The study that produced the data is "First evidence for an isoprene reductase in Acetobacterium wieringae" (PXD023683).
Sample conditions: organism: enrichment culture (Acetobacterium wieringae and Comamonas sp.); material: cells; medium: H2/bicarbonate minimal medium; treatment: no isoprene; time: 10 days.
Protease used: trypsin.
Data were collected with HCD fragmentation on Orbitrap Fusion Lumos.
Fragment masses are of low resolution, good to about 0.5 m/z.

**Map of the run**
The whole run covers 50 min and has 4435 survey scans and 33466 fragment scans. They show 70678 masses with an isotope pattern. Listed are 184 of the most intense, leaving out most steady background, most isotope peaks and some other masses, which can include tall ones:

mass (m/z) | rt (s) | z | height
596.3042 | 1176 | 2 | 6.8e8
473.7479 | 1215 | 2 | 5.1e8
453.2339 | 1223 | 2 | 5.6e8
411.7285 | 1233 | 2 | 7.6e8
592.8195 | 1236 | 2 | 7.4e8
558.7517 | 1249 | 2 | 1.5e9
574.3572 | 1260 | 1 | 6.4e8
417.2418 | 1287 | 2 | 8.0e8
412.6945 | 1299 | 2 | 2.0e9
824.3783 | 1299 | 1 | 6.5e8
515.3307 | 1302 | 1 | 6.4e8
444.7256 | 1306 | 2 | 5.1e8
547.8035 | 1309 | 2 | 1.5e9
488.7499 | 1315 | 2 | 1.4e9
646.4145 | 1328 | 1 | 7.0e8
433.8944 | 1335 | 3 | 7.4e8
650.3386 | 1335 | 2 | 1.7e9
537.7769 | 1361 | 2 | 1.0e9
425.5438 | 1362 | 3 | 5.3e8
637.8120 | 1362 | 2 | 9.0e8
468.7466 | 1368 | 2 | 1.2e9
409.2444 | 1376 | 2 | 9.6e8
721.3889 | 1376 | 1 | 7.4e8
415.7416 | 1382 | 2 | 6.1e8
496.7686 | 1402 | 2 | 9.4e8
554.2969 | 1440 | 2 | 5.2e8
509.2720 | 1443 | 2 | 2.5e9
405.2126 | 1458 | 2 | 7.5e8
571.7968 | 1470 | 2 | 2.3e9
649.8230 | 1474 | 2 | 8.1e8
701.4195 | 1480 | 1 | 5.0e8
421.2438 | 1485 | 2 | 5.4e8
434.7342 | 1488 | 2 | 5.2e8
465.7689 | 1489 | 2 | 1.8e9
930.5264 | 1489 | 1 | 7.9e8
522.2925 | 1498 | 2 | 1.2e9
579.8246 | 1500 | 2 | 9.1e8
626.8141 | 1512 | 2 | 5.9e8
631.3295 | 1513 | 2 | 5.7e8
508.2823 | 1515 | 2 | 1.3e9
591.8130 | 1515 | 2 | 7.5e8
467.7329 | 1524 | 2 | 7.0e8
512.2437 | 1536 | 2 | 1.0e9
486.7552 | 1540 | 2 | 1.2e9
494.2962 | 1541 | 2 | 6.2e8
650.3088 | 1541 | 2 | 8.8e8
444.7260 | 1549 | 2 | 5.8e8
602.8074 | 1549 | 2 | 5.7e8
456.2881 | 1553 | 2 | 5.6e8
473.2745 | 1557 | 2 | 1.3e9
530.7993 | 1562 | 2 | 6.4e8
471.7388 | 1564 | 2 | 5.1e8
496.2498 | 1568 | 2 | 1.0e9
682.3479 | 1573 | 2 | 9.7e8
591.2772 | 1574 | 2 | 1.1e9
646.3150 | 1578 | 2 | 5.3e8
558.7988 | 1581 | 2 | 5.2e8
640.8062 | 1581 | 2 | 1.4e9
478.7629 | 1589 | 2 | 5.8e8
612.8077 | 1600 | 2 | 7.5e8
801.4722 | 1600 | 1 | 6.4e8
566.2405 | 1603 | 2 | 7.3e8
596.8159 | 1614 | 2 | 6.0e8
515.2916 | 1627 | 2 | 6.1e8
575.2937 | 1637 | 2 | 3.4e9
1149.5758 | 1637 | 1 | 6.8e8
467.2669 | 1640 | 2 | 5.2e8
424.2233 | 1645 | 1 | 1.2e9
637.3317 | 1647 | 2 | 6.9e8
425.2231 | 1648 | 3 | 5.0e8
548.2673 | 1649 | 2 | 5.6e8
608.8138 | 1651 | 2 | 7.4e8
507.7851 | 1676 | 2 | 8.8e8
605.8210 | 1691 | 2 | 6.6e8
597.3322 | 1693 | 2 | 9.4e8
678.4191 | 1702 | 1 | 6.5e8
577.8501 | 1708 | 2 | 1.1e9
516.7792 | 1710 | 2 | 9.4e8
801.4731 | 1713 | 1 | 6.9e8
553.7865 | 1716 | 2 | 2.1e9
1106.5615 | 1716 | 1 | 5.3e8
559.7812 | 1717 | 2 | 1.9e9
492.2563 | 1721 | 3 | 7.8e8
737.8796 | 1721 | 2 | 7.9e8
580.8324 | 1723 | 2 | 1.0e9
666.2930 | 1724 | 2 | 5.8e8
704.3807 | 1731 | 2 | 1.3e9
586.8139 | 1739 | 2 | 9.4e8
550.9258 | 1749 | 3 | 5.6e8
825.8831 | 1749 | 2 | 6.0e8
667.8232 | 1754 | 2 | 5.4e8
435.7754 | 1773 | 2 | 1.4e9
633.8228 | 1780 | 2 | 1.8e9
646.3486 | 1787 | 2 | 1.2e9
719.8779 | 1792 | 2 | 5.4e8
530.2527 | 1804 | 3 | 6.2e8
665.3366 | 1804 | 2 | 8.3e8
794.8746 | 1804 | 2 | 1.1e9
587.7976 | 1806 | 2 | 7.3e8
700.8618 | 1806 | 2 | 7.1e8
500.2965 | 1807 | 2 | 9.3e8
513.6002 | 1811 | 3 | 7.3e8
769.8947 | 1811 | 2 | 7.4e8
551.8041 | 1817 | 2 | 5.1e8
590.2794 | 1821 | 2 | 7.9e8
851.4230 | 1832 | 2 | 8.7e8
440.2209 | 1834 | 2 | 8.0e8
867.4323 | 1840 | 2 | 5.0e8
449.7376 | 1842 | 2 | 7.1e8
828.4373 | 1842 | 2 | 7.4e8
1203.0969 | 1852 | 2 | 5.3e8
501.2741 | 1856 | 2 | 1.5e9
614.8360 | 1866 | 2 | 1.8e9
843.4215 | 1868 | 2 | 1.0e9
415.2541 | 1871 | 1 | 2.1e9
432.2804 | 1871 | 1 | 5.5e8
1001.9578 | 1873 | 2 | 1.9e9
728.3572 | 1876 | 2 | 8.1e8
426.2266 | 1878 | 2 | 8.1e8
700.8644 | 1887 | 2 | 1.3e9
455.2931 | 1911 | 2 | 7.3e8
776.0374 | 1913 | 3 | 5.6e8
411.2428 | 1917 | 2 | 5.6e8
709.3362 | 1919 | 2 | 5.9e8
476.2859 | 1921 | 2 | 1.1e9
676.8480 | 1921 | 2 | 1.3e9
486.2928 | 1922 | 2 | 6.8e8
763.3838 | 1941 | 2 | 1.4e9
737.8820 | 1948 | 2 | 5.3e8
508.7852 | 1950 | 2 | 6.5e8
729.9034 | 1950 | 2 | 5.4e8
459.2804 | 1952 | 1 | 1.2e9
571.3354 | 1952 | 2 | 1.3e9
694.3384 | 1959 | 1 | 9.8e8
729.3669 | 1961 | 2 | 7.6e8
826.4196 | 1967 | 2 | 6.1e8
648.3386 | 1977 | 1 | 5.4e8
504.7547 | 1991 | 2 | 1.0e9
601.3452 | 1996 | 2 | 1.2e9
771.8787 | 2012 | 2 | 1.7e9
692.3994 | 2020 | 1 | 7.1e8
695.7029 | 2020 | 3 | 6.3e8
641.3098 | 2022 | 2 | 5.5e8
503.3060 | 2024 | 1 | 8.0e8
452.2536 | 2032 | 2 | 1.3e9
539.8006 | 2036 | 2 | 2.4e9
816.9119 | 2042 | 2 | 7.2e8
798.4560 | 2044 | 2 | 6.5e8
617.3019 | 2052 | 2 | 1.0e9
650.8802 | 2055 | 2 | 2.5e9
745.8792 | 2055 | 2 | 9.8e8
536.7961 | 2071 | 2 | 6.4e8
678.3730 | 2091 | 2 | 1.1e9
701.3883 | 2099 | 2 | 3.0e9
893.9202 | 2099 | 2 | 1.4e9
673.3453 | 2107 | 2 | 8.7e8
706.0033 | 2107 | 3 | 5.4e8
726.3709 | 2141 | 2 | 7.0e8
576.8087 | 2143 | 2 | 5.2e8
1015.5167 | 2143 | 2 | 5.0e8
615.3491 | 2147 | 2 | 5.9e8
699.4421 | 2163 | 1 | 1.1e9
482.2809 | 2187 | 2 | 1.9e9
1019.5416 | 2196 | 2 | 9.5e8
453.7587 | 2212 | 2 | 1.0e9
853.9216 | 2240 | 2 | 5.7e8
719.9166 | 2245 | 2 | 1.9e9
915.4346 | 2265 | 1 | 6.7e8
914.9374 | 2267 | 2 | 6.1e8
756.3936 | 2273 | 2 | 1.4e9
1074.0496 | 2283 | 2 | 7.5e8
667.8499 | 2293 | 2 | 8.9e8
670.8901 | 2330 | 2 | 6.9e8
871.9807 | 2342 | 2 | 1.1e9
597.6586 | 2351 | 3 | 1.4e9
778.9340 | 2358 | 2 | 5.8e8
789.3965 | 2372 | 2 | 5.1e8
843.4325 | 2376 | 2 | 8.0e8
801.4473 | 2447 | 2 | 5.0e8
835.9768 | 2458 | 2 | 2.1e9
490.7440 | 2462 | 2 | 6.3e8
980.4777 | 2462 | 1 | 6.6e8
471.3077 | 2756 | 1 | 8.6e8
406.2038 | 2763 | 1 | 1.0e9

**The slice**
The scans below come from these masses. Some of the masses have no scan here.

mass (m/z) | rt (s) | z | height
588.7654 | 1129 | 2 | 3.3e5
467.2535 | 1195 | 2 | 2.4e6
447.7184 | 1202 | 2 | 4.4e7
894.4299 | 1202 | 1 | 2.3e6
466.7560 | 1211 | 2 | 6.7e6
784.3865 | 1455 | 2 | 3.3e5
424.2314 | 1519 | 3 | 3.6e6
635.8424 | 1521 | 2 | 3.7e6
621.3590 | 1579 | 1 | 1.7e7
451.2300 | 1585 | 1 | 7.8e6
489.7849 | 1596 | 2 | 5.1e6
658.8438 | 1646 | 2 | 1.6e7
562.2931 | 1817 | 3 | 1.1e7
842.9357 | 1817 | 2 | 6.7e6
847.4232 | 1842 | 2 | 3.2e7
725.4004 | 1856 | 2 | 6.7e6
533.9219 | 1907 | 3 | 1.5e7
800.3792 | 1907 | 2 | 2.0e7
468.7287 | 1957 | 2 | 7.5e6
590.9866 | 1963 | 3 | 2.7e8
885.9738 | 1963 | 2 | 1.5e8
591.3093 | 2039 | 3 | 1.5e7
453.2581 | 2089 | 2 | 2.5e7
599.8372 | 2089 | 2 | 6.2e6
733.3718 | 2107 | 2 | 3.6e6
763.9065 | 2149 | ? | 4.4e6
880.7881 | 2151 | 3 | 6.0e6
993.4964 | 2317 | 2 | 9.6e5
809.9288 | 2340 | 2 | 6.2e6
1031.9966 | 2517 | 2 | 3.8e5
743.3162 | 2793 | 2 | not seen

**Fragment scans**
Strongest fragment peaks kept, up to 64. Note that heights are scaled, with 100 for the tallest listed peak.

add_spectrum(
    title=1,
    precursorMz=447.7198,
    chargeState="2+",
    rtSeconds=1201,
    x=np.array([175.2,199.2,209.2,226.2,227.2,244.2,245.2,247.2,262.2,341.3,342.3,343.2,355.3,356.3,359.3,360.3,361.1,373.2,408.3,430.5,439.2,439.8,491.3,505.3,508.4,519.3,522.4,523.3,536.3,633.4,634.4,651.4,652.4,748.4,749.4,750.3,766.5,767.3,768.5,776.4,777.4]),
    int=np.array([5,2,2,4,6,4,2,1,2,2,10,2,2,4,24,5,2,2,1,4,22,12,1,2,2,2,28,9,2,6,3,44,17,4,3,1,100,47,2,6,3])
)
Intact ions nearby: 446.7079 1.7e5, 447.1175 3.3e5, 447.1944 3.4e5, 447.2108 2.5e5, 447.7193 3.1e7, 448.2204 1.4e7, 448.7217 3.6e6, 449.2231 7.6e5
Ion assignments:
175.2 → y1
262.2 → y2
359.3 → y3
522.4 → y4
651.4 → y5
766.5 → y6
373.2 → b3
536.3 → b4
342.3 → y3-NH3
505.3 → y4-NH3
748.4 → y6-H2O
226.2 → b2-H2O
227.2 → b2-NH3
355.3 → b3-H2O
356.3 → b3-NH3
360.3 → y3 isotope
523.3 → y4 isotope
652.4 → y5 isotope
767.3 → y6 isotope
Sequences that fit:
- KDEYPSR 0.99

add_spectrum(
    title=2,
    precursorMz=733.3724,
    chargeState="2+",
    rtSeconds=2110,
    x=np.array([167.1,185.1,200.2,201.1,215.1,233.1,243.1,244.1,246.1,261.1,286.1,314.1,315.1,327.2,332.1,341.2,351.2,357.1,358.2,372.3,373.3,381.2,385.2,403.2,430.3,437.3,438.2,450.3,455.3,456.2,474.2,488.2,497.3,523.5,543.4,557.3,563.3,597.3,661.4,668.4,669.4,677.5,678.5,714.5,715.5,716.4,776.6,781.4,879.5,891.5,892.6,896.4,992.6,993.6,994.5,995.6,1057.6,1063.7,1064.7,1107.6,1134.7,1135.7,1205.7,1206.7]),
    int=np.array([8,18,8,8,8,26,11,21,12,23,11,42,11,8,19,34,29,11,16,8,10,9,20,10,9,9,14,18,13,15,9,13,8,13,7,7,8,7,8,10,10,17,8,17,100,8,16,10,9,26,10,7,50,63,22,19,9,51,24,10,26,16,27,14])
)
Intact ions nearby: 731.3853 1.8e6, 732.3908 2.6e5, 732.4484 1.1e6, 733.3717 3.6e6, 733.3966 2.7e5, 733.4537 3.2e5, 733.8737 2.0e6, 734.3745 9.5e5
Ion assignments:
351.2 → y3
450.3 → y4
563.3 → y5
677.5 → y6
776.6 → y7
891.5 → y8
992.6 → y9
1063.7 → y10
1134.7 → y11
1205.7 → y12
261.1 → b2
332.1 → b3
403.2 → b4
474.2 → b5
243.1 → b2-H2O
314.1 → b3-H2O
385.2 → b4-H2O
456.2 → b5-H2O
557.3 → b6-H2O
233.1 → a2
678.5 → y6 isotope
892.6 → y8 isotope
1064.7 → y10 isotope
1135.7 → y11 isotope
1206.7 → y12 isotope
Sequences that fit:
- EMAAATDVNLVGFK 0.99

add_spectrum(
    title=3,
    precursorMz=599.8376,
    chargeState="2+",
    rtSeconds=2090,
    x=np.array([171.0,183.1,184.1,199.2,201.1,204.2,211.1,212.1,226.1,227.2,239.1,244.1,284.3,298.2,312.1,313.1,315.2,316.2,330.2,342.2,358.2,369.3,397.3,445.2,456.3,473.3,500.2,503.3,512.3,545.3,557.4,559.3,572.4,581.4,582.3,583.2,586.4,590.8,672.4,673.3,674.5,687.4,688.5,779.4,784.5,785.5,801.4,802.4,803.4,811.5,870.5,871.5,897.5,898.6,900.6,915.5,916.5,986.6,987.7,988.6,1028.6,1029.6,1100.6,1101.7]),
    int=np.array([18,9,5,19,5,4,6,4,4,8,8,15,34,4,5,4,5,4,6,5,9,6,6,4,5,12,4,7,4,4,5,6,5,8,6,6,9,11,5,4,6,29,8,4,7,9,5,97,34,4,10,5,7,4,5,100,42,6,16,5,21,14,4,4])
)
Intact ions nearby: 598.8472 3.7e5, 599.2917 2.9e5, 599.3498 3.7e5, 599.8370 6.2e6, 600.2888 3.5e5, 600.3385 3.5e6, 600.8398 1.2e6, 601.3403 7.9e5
Ion assignments:
244.1 → y2
358.2 → y3
473.3 → y4
586.4 → y5
687.4 → y6
802.4 → y7
915.5 → y8
1028.6 → y9
171.0 → b2
284.3 → b3
397.3 → b4
512.3 → b5
226.1 → y2-H2O
227.2 → y2-NH3
456.3 → y4-NH3
784.5 → y7-H2O
897.5 → y8-H2O
369.3 → a4
590.8 → precursor-H2O++
688.5 → y6 isotope
803.4 → y7 isotope
898.6 → y8-H2O isotope
916.5 → y8 isotope
1029.6 → y9 isotope
Sequences that fit:
- GLIIDTLDNPK 0.99

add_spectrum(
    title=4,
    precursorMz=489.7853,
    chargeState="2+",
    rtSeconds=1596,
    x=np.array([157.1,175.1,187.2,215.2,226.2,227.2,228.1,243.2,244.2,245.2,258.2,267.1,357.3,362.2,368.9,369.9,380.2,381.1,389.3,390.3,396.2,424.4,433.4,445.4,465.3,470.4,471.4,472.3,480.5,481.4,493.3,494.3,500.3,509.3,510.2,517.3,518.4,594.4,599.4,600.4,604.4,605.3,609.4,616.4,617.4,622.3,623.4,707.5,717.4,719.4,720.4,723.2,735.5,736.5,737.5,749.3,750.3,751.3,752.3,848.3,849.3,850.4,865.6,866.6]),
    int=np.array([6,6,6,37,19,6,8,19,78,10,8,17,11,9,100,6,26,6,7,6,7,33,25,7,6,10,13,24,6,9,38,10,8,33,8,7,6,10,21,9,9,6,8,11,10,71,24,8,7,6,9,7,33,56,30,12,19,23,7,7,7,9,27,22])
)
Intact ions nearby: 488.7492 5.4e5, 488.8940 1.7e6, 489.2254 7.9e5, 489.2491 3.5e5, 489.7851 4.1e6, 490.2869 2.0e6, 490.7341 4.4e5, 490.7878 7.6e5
Ion assignments:
244.2 → y2
357.3 → y3
470.4 → y4
599.4 → y5
736.5 → y6
368.9 → y6++
865.6 → y7
433.4 → y7++
243.2 → b2
380.2 → b3
509.3 → b4
622.3 → b5
735.5 → b6
719.4 → y6-NH3
424.4 → y7-H2O++
362.2 → b3-H2O
604.4 → b5-H2O
717.4 → b6-H2O
215.2 → a2
594.4 → a5
226.2 → y2-H2O or b2-NH3
381.1 → b3 isotope
510.2 → b4 isotope
600.4 → y5 isotope
623.4 → b5 isotope
737.5 → y6 isotope
Sequences that fit:
- IEHELLPK 0.99

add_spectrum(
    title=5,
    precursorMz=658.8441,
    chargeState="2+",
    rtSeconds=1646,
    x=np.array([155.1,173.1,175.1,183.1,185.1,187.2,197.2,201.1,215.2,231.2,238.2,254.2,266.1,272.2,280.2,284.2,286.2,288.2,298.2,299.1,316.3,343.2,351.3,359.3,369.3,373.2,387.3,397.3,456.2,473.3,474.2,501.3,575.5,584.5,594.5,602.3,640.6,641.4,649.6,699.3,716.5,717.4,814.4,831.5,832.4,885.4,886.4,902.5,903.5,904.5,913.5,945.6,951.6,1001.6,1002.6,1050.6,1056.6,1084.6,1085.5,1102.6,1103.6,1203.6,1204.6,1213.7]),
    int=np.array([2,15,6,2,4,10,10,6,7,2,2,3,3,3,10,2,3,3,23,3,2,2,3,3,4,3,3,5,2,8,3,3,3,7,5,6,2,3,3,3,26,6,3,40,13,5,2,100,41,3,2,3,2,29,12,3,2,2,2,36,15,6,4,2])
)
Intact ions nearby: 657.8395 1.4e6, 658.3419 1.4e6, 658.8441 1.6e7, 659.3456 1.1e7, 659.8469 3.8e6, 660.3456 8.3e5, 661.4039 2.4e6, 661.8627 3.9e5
Ion assignments:
175.1 → y1
359.3 → y3
473.3 → y4
602.3 → y5
716.5 → y6
831.5 → y7
902.5 → y8
1001.6 → y9
501.3 → y9++
1102.6 → y10
1203.6 → y11
215.2 → b2
316.3 → b3
456.2 → y4-NH3
699.3 → y6-NH3
814.4 → y7-NH3
885.4 → y8-NH3
1084.6 → y10-H2O
197.2 → b2-H2O
298.2 → b3-H2O
397.3 → b4-H2O
187.2 → a2
387.3 → a4
474.2 → y4 isotope
717.4 → y6 isotope
832.4 → y7 isotope
886.4 → y8-NH3 isotope
903.5 → y8 isotope
1002.6 → y9 isotope
1103.6 → y10 isotope
1204.6 → y11 isotope
Sequences that fit:
- LTTVADNENALR 0.99

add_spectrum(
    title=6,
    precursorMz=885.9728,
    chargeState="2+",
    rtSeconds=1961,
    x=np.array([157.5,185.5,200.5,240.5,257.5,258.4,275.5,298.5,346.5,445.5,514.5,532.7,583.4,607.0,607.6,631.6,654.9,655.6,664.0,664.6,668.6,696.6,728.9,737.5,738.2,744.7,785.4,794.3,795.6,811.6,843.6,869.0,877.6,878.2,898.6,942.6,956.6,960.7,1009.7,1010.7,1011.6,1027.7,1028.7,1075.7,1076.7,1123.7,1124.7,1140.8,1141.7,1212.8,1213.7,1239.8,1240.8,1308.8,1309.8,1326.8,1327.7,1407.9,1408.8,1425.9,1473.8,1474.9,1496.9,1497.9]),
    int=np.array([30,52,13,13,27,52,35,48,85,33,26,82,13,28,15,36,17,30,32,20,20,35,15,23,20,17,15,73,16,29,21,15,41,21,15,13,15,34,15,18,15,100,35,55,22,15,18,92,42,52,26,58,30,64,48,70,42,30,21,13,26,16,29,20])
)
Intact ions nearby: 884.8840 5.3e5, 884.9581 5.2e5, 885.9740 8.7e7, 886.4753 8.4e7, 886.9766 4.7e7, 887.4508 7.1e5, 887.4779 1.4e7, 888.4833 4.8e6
Ion assignments:
275.5 → y2
346.5 → y3
532.7 → y5
631.6 → y6
744.7 → y7
960.7 → y9
1075.7 → y10
1212.8 → y11
607.0 → y11++
1326.8 → y12
1473.8 → y13
737.5 → y13++
794.3 → y14++
185.5 → b2
298.5 → b3
696.6 → b6
811.6 → b7
898.6 → b8
1027.7 → b9
1140.8 → b10
1239.8 → b11
1425.9 → b13
1496.9 → b14
257.5 → y2-H2O
942.6 → y9-H2O
1009.7 → b9-H2O
1010.7 → b9-NH3
1123.7 → b10-NH3
1407.9 → b13-H2O
157.5 → a2
668.6 → a6
445.5 → y4 or b4
514.5 → y5-H2O or b9++
664.0 → y12++ or b12++
1028.7 → b9 isotope
1076.7 → y10 isotope
1141.7 → b10 isotope
1213.7 → y11 isotope
1240.8 → b11 isotope
1327.7 → y12 isotope
1408.8 → b13-H2O isotope
1474.9 → y13 isotope
1497.9 → b14 isotope
Sequences that fit:
- AILFNHDSEIVSVAQK 0.99

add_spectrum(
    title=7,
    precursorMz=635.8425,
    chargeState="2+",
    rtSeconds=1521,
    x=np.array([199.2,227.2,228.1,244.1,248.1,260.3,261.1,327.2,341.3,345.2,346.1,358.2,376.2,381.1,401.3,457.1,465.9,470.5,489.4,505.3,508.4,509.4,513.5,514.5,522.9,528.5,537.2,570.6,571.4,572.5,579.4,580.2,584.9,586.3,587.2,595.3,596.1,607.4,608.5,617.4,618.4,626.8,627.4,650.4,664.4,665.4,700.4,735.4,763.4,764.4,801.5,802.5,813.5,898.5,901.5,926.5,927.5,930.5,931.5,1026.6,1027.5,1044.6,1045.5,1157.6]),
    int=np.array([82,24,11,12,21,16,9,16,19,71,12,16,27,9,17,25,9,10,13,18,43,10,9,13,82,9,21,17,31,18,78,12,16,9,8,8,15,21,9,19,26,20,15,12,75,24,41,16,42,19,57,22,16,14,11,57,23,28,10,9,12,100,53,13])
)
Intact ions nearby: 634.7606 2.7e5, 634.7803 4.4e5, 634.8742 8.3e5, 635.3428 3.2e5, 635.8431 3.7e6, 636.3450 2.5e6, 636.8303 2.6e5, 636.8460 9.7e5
Ion assignments:
248.1 → y2
345.2 → y3
508.4 → y4
664.4 → y6
801.5 → y7
401.3 → y7++
930.5 → y8
465.9 → y8++
1044.6 → y9
522.9 → y9++
1157.6 → y10
579.4 → y10++
227.2 → b2
341.3 → b3
763.4 → b7
926.5 → b8
327.2 → y3-H2O
1026.6 → y9-H2O
1027.5 → y9-NH3
199.2 → a2
735.4 → a7
898.5 → a8
607.4 → y5 or b5
626.8 → precursor-H2O++
509.4 → y4 isotope
665.4 → y6 isotope
764.4 → b7 isotope
802.5 → y7 isotope
927.5 → b8 isotope
931.5 → y8 isotope
1045.5 → y9 isotope
Sequences that fit:
- IINEHGVYPTK 0.99

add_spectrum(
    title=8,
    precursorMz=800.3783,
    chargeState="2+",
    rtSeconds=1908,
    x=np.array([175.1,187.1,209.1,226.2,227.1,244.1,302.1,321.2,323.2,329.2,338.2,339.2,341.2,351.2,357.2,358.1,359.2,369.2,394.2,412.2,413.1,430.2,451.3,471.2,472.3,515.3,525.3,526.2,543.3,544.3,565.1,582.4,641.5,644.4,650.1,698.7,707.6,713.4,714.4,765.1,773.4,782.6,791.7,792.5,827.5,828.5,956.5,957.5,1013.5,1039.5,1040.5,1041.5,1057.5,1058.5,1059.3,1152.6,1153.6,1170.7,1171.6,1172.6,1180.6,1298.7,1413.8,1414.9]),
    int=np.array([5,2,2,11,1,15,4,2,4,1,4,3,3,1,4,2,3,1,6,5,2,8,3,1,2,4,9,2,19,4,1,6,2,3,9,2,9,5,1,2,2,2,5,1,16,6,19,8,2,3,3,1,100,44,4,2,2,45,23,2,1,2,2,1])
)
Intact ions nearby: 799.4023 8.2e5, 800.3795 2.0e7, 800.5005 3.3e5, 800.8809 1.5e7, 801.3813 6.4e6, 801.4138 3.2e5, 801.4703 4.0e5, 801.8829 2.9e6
Ion assignments:
175.1 → y1
338.2 → y2
451.3 → y3
582.4 → y4
713.4 → y5
827.5 → y6
956.5 → y7
1057.5 → y8
1170.7 → y9
1298.7 → y10
650.1 → y10++
707.6 → y11++
187.1 → b2
302.1 → b3
430.2 → b4
543.3 → b5
644.4 → b6
773.4 → b7
321.2 → y2-NH3
1039.5 → y8-H2O
1040.5 → y8-NH3
1152.6 → y9-H2O
412.2 → b4-H2O
525.3 → b5-H2O
515.3 → a5
413.1 → b4-H2O isotope
544.3 → b5 isotope
714.4 → y5 isotope
828.5 → y6 isotope
957.5 → y7 isotope
1041.5 → y8-NH3 isotope
1058.5 → y8 isotope
1171.6 → y9 isotope
Sequences that fit:
- ADDKITENMMLYR 0.99

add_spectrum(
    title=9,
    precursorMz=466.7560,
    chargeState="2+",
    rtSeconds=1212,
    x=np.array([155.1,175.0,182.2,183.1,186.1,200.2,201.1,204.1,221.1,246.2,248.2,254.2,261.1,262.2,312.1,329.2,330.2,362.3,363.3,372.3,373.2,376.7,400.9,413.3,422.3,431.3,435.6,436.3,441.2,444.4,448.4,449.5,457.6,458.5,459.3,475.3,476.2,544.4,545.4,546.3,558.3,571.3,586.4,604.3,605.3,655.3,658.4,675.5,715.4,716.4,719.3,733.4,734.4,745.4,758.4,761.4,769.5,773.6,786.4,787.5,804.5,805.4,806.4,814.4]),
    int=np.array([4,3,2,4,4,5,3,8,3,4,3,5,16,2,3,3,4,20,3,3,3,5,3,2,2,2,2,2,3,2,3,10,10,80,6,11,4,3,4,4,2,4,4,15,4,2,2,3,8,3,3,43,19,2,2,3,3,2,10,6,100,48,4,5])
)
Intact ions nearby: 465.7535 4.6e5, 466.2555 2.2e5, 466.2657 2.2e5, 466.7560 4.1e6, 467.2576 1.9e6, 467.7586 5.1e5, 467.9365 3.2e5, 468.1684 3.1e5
Ion assignments:
204.1 → y2
261.1 → y3
362.3 → y4
475.3 → y5
604.3 → y6
733.4 → y7
804.5 → y8
200.2 → b2
329.2 → b3
571.3 → b5
786.4 → b8
186.1 → y2-H2O
715.4 → y7-H2O
182.2 → b2-H2O
183.1 → b2-NH3
312.1 → b3-NH3
441.2 → b4-NH3
655.3 → b6-NH3
457.6 → precursor-H2O++
363.3 → y4 isotope
476.2 → y5 isotope
605.3 → y6 isotope
734.4 → y7 isotope
805.4 → y8 isotope
Sequences that fit:
- KAEELTGGK 0.99

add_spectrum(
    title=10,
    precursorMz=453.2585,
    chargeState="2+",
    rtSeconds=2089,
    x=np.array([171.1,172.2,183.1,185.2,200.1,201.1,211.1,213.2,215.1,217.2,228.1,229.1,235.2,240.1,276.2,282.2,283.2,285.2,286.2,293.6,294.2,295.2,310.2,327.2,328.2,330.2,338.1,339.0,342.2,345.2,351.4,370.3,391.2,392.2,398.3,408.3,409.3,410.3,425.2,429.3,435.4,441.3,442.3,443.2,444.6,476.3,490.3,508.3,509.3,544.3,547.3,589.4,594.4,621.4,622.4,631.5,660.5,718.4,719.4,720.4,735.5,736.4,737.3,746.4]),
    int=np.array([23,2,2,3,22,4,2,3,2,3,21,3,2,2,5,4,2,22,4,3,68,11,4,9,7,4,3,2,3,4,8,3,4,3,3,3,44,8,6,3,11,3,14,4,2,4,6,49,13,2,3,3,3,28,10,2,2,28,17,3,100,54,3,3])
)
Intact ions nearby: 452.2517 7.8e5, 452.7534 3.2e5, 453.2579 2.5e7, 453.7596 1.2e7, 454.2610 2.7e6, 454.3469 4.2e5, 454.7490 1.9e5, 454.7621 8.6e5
Ion assignments:
294.2 → y2
409.3 → y3
508.3 → y4
621.4 → y5
735.5 → y6
171.1 → b2
285.2 → b3
398.3 → b4
276.2 → y2-H2O
490.3 → y4-H2O
718.4 → y6-NH3
594.4 → b6-H2O
410.3 → y3 isotope
509.3 → y4 isotope
622.4 → y5 isotope
736.4 → y6 isotope
Sequences that fit:
- GINLVDFK 0.99

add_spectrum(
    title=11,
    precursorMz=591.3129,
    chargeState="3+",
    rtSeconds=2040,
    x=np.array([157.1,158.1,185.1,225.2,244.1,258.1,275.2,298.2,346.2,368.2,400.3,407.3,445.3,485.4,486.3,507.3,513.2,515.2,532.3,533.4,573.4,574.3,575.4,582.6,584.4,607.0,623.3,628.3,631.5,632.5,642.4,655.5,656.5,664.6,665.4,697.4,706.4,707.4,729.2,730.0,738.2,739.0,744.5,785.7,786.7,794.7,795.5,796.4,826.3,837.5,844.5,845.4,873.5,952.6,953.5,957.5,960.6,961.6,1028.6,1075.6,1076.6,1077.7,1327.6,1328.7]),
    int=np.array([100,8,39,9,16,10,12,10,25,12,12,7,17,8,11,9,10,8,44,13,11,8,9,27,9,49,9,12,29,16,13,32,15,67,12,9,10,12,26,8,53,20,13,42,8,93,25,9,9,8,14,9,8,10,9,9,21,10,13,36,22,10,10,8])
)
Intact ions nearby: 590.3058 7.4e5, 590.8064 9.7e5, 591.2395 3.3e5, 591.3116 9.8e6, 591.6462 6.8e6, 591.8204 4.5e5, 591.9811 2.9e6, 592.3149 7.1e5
Against scan 6, the neutral mass is about 0.99 Da heavier. Shared peaks include that scan's y3, y5, y6, y7, y9, y10, y11++ and y14++.
Ion assignments:
275.2 → y2
346.2 → y3
532.3 → y5
631.5 → y6
744.5 → y7
873.5 → y8
960.6 → y9
1075.6 → y10
607.0 → y11++
738.2 → y13++
794.7 → y14++
185.1 → b2
298.2 → b3
697.4 → b6
1028.6 → b9
157.1 → a2
445.3 → y4 or b4
515.2 → b9++ or y5-NH3
655.5 → b12-H2O++ or y12-H2O++
664.6 → y12++ or b12++
1327.6 → y12 or b12
533.4 → y5 isotope
961.6 → y9 isotope
1076.6 → y10 isotope
Sequences that fit:
- AILFN[Deamidated]HDSEIVSVAQK 0.95

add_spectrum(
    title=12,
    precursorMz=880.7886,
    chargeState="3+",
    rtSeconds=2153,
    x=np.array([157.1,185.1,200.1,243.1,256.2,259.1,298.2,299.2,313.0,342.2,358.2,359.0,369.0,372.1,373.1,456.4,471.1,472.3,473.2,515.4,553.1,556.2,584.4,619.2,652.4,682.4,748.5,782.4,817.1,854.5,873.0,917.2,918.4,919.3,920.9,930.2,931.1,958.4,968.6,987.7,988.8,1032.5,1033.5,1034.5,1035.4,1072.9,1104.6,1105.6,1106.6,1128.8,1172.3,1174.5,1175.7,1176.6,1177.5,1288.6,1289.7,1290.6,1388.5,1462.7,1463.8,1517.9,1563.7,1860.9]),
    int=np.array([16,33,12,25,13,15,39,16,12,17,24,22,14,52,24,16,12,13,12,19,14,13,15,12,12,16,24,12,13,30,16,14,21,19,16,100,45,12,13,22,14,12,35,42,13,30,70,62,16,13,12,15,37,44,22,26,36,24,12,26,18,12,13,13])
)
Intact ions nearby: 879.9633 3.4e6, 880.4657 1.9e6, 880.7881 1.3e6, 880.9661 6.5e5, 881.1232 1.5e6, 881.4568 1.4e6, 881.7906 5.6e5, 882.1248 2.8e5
Ion assignments:
652.4 → y5
854.5 → y7
1104.6 → y9
553.1 → y9++
1462.7 → y12
817.1 → y14++
930.2 → y16++
987.7 → y17++
1072.9 → y19++
1172.3 → y21++
185.1 → b2
298.2 → b3
782.4 → b8
157.1 → a2
1463.8 → y12 isotope
Sequences that fit:
- ALIAQGIDPEAVTEQHISDQLYTK 0.90

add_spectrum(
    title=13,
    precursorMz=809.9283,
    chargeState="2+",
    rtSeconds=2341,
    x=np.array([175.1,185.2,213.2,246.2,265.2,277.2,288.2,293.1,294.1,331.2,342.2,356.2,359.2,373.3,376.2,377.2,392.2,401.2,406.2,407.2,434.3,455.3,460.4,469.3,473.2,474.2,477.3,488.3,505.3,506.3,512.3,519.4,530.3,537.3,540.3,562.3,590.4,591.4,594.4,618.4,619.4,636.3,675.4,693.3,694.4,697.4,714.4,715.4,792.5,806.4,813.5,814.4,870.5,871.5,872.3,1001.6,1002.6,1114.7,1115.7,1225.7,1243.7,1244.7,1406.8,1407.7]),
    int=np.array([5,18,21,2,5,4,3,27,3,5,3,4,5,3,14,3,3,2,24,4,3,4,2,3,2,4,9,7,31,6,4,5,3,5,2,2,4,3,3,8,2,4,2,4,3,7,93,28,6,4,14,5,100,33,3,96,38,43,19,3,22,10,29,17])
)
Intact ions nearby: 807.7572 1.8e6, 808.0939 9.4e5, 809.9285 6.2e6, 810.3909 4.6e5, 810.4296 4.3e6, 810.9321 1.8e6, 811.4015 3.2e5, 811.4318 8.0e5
Ion assignments:
175.1 → y1
246.2 → y2
488.3 → y4
714.4 → y6
813.5 → y7
870.5 → y8
1001.6 → y9
1114.7 → y10
1243.7 → y11
1406.8 → y12
213.2 → b2
376.2 → b3
505.3 → b4
618.4 → b5
806.4 → b7
342.2 → y3-NH3
697.4 → y6-NH3
1225.7 → y11-H2O
185.2 → a2
477.3 → a4
590.4 → a5
377.2 → b3 isotope
506.3 → b4 isotope
619.4 → b5 isotope
715.4 → y6 isotope
814.4 → y7 isotope
871.5 → y8 isotope
1115.7 → y10 isotope
1244.7 → y11 isotope
1407.7 → y12 isotope
Sequences that fit:
- VIYEIMGVPEELAR 0.99

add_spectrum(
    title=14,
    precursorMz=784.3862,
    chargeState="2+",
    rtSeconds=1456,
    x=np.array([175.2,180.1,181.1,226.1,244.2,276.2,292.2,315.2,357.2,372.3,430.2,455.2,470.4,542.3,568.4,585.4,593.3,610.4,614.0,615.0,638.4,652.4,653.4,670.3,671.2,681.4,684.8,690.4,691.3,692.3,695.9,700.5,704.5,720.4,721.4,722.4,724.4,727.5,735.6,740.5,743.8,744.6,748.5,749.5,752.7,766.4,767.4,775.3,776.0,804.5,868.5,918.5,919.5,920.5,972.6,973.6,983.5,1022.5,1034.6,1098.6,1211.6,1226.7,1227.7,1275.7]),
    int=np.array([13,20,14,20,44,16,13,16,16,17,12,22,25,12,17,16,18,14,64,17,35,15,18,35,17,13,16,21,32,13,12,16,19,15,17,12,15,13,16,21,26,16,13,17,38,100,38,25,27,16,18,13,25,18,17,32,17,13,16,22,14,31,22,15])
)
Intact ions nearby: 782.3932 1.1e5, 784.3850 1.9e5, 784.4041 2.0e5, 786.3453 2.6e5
Ion assignments:
244.2 → y2
315.2 → y3
430.2 → y4
593.3 → y5
721.4 → y6
868.5 → y7
983.5 → y8
1098.6 → y9
1211.6 → y10
670.3 → y11++
357.2 → b3
470.4 → b4
585.4 → b5
700.5 → b6
226.1 → y2-H2O
704.5 → y6-NH3
568.4 → b5-NH3
Sequences that fit:
- LDKLDN[Deamidated]M[Oxidation]KYDAPK 0.99

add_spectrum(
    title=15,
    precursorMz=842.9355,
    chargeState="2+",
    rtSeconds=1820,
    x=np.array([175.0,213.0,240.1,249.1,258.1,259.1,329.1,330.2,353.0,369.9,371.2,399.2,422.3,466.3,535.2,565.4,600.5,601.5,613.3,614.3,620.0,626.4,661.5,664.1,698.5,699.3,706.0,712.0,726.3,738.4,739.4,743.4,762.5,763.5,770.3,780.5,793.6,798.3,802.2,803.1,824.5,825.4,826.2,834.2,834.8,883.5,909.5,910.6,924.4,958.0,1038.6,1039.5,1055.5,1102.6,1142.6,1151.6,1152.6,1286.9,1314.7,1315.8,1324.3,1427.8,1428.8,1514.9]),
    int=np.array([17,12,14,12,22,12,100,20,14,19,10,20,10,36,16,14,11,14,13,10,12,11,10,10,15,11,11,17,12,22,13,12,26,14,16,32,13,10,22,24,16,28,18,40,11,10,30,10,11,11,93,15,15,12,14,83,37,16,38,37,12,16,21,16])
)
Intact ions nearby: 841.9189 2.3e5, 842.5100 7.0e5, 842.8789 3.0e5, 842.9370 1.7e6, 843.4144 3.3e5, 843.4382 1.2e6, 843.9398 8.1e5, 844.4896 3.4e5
Ion assignments:
175.0 → y1
329.1 → y3
466.3 → y4
565.4 → y5
780.5 → y7
909.5 → y8
1038.6 → y9
1151.6 → y10
1314.7 → y11
1427.8 → y12
1514.9 → y13
793.6 → y14++
258.1 → b3
371.2 → b4
762.5 → y7-H2O
240.1 → b3-H2O
1102.6 → b10-H2O
834.2 → precursor-H2O++
763.5 → y7-H2O isotope
910.6 → y8 isotope
1039.5 → y9 isotope
1152.6 → y10 isotope
1315.8 → y11 isotope
Sequences that fit:
- VASLYLEENTVHPGR 0.99

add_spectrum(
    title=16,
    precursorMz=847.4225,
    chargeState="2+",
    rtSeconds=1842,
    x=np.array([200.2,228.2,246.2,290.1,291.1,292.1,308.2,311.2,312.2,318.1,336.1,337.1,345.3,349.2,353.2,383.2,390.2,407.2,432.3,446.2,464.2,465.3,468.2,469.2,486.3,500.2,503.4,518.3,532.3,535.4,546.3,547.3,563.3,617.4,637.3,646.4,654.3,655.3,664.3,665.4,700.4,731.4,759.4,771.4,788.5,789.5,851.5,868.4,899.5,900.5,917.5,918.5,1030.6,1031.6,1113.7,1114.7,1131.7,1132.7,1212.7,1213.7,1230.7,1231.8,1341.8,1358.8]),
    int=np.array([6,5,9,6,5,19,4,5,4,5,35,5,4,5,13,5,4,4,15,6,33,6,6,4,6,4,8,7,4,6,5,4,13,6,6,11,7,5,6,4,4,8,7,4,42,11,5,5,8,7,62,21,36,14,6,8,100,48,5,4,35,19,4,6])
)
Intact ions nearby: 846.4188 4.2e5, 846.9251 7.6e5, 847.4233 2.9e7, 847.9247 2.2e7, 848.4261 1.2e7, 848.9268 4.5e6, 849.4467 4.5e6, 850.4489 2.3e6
Ion assignments:
246.2 → y2
345.3 → y3
432.3 → y4
503.4 → y5
617.4 → y6
731.4 → y7
788.5 → y8
917.5 → y9
1030.6 → y10
1131.7 → y11
1230.7 → y12
1358.8 → y13
336.1 → b3
464.2 → b4
563.3 → b5
664.3 → b6
228.2 → y2-H2O
486.3 → y5-NH3
771.4 → y8-NH3
899.5 → y9-H2O
1113.7 → y11-H2O
1114.7 → y11-NH3
1212.7 → y12-H2O
1341.8 → y13-NH3
318.1 → b3-H2O
446.2 → b4-H2O
546.3 → b5-NH3
646.4 → b6-H2O
759.4 → b7-H2O
308.2 → a3
535.4 → a5
465.3 → b4 isotope
789.5 → y8 isotope
918.5 → y9 isotope
1031.6 → y10 isotope
1132.7 → y11 isotope
1231.8 → y12 isotope
Sequences that fit:
- DGYQVTIEGNNASVVK 0.99

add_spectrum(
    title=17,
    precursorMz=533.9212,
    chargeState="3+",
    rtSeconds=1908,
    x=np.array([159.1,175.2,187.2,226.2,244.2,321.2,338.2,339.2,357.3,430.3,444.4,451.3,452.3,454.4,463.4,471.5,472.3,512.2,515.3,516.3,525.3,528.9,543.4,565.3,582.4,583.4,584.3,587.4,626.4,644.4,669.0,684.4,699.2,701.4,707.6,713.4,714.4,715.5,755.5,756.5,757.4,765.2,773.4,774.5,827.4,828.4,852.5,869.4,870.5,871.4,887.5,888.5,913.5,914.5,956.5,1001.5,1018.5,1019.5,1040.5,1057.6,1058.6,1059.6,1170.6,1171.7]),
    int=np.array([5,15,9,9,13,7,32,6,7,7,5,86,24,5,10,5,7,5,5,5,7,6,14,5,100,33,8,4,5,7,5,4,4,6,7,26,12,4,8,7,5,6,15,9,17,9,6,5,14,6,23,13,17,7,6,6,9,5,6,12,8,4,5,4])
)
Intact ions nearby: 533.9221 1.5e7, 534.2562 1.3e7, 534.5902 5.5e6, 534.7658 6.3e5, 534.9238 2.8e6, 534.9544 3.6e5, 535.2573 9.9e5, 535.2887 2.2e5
Same neutral mass as scan 8, at another charge and at about the same time. Shared peaks include scan 8's y3, y4, y5, y6, y7, y8, y9 and y11++.
Ion assignments:
175.2 → y1
338.2 → y2
451.3 → y3
226.2 → y3++
582.4 → y4
713.4 → y5
357.3 → y5++
827.4 → y6
956.5 → y7
1057.6 → y8
1170.6 → y9
707.6 → y11++
765.2 → y12++
187.2 → b2
430.3 → b4
543.4 → b5
644.4 → b6
773.4 → b7
887.5 → b8
444.4 → b8++
1018.5 → b9
321.2 → y2-NH3
565.3 → y4-NH3
1040.5 → y8-NH3
525.3 → b5-H2O
626.4 → b6-H2O
755.5 → b7-H2O
869.4 → b8-H2O
870.5 → b8-NH3
1001.5 → b9-NH3
159.1 → a2
515.3 → a5
452.3 → y3 isotope
583.4 → y4 isotope
714.4 → y5 isotope
774.5 → b7 isotope
828.4 → y6 isotope
871.4 → b8-NH3 isotope
888.5 → b8 isotope
1019.5 → b9 isotope
1058.6 → y8 isotope
1171.7 → y9 isotope
Sequences that fit:
- ADDKITENMMLYR 0.99

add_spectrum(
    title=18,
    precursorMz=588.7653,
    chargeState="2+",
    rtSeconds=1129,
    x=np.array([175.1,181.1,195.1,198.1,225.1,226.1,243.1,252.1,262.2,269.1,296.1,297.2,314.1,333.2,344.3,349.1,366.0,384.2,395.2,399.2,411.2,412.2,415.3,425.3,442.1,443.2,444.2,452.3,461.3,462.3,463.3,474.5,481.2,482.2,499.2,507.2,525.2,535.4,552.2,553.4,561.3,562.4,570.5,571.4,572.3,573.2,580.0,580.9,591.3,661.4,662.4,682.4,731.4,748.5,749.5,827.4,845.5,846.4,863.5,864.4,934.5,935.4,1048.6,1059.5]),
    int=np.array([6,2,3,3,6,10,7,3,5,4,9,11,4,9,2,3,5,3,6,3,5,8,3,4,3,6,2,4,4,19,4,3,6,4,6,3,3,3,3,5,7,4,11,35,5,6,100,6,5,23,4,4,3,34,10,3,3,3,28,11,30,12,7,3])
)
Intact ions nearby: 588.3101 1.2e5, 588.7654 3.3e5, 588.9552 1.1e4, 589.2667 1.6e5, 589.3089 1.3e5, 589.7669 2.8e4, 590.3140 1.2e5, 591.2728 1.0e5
Ion assignments:
175.1 → y1
262.2 → y2
333.2 → y3
462.3 → y4
661.4 → y6
748.5 → y7
863.5 → y8
934.5 → y9
1048.6 → y10
243.1 → b2
314.1 → b3
731.4 → y7-NH3
845.5 → y8-H2O
846.4 → y8-NH3
225.1 → b2-H2O
226.1 → b2-NH3
296.1 → b3-H2O
297.2 → b3-NH3
411.2 → b4-H2O
412.2 → b4-NH3
499.2 → b5-NH3
827.4 → b8-NH3
580.0 → precursor-H2O++
463.3 → y4 isotope
662.4 → y6 isotope
749.5 → y7 isotope
864.4 → y8 isotope
935.4 → y9 isotope
Sequences that fit:
- QNADSAQEASR 0.99

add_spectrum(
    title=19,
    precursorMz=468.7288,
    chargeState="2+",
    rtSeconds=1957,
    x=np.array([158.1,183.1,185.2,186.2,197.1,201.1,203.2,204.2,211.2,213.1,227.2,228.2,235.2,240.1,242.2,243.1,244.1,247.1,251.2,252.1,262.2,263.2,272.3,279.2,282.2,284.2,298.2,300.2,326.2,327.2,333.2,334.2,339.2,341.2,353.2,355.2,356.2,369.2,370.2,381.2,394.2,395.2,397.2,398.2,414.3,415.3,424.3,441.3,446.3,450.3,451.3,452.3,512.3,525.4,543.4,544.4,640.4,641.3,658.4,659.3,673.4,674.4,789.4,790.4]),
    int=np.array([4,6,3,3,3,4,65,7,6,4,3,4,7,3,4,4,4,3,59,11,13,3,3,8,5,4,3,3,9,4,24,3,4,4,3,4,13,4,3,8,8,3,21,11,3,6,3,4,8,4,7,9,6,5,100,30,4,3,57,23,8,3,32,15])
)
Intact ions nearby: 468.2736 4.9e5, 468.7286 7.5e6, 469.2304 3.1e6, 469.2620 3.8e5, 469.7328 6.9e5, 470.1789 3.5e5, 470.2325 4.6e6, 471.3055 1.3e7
Ion assignments:
262.2 → y2
333.2 → y3
446.3 → y4
543.4 → y5
658.4 → y6
789.4 → y7
279.2 → b2
394.2 → b3
790.4 → b7
525.4 → y5-H2O
640.4 → y6-H2O
251.2 → a2
544.4 → y5 isotope
659.3 → y6 isotope
Sequences that fit:
- FMDPLADK 0.99

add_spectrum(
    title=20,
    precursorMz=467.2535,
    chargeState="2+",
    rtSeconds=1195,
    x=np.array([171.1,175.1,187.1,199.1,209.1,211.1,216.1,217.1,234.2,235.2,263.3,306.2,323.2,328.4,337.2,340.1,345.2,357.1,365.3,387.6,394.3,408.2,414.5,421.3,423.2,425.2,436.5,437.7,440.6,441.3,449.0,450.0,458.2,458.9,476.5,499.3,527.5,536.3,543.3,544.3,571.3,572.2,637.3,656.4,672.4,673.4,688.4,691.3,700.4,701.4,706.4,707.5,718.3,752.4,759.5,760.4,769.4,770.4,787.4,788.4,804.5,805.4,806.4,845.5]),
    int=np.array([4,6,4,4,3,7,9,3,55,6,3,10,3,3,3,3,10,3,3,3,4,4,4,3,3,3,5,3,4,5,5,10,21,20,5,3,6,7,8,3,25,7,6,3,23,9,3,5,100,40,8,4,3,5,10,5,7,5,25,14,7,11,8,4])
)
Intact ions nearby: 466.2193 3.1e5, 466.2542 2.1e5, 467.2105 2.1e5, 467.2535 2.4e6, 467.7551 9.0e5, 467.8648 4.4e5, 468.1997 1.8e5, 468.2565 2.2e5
Ion assignments:
234.2 → y2
706.4 → y6
357.1 → b3
571.3 → b5
700.4 → b6
787.4 → b7
216.1 → y2-H2O
345.2 → y3-H2O
688.4 → y6-H2O
845.5 → y7-NH3
211.1 → b2-NH3
340.1 → b3-NH3
441.3 → b4-NH3
769.4 → b7-H2O
543.3 → a5
672.4 → a6
572.2 → b5 isotope
701.4 → b6 isotope
707.5 → y6 isotope
788.4 → b7 isotope
Sequences that fit:
- ARETLESK 0.99

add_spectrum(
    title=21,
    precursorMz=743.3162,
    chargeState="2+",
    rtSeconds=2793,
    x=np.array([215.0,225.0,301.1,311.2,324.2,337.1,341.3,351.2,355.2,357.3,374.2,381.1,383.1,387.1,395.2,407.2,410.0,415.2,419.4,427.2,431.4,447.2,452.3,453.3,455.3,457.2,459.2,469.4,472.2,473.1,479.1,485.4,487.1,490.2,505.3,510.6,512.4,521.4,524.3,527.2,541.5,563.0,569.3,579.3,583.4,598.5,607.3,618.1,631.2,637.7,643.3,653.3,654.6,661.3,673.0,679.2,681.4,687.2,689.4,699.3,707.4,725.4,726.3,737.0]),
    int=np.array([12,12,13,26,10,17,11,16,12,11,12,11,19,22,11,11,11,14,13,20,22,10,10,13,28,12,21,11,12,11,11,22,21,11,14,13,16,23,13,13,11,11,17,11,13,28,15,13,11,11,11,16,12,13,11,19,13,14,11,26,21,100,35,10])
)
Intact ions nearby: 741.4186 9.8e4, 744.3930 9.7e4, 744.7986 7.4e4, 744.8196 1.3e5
Ion assignments: -
Sequences that fit: no confident match

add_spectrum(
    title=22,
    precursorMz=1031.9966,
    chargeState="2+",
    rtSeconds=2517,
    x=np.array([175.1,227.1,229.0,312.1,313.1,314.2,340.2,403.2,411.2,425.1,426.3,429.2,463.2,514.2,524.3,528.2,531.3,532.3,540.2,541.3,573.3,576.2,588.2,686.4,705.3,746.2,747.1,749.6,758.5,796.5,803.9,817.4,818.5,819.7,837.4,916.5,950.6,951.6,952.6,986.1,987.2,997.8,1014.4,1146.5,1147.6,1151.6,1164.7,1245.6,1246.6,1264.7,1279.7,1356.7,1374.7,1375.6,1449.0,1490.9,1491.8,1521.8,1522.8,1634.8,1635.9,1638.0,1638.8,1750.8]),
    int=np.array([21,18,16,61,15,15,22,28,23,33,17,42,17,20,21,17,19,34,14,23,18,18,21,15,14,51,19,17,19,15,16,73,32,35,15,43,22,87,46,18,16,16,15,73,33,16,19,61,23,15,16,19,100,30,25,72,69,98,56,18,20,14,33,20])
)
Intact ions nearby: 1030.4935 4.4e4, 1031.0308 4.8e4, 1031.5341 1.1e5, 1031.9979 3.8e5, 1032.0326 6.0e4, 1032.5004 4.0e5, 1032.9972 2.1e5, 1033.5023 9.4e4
Ion assignments:
175.1 → y1
403.2 → y3
532.3 → y4
817.4 → y7
916.5 → y8
1146.5 → y10
1245.6 → y11
1374.7 → y12
1521.8 → y13
1634.8 → y14
314.2 → b3
429.2 → b4
1246.6 → b11
1356.7 → y12-H2O
411.2 → b4-H2O
524.3 → b5-H2O
514.2 → y4-H2O or a5
1014.4 → b9-H2O or y9-NH3
1375.6 → y12 isotope
1522.8 → y13 isotope
1635.9 → y14 isotope
Sequences that fit:
- EALDLFEVDDVGLDEIDR 0.99

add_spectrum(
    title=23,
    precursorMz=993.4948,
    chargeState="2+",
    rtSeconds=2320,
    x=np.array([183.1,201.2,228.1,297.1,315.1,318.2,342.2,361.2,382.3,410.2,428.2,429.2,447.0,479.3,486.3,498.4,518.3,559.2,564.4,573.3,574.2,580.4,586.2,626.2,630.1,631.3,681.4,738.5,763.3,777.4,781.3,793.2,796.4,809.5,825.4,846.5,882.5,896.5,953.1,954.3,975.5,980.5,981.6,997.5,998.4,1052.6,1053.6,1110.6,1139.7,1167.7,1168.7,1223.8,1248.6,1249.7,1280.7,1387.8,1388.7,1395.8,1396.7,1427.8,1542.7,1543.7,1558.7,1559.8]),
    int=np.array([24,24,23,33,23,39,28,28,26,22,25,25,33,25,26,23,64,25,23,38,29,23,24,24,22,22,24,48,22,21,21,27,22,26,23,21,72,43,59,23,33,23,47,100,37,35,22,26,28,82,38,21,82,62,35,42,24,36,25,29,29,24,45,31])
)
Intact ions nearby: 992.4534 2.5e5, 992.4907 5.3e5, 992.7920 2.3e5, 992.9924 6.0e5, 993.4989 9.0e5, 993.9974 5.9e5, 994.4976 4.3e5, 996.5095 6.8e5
Ion assignments:
318.2 → y3
447.0 → y4
518.3 → y5
681.4 → y6
738.5 → y7
809.5 → y8
896.5 → y9
997.5 → y10
1110.6 → y11
1167.7 → y12
1280.7 → y13
1395.8 → y14
1558.7 → y15
228.1 → b3
315.1 → b4
428.2 → b5
1248.6 → b13
429.2 → y4-H2O
980.5 → y10-NH3
297.1 → b4-H2O
410.2 → b5-H2O
573.3 → b6-H2O
998.4 → y10 isotope
1168.7 → y12 isotope
1249.7 → b13 isotope
1396.7 → y14 isotope
1559.8 → y15 isotope
Sequences that fit:
- GGISLYDLGITSAGYAENGK 0.99

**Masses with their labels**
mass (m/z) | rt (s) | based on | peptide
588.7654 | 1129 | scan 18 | QNADSAQEASR
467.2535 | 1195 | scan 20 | ARETLESK
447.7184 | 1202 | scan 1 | KDEYPSR
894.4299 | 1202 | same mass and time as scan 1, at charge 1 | KDEYPSR
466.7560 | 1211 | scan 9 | KAEELTGGK
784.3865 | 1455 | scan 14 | LDKLDN[Deamidated]M[Oxidation]KYDAPK
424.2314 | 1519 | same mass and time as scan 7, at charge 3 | IINEHGVYPTK
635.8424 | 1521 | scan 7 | IINEHGVYPTK
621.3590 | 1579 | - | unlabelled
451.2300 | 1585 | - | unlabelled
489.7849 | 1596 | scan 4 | IEHELLPK
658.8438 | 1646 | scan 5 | LTTVADNENALR
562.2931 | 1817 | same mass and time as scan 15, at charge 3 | VASLYLEENTVHPGR
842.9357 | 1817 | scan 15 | VASLYLEENTVHPGR
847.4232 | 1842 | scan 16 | DGYQVTIEGNNASVVK
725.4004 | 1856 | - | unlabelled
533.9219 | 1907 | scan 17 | ADDKITENMMLYR
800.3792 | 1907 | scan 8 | ADDKITENMMLYR
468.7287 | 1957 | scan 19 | FMDPLADK
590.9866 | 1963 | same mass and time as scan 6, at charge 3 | AILFNHDSEIVSVAQK
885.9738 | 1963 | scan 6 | AILFNHDSEIVSVAQK
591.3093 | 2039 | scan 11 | AILFN[Deamidated]HDSEIVSVAQK
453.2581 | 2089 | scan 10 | GINLVDFK
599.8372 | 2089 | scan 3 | GLIIDTLDNPK
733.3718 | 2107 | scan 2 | EMAAATDVNLVGFK
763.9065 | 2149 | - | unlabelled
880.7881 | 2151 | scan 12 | ALIAQGIDPEAVTEQHISDQLYTK
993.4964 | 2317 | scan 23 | GGISLYDLGITSAGYAENGK
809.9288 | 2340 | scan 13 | VIYEIMGVPEELAR
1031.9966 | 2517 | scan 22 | EALDLFEVDDVGLDEIDR
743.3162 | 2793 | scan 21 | unlabelled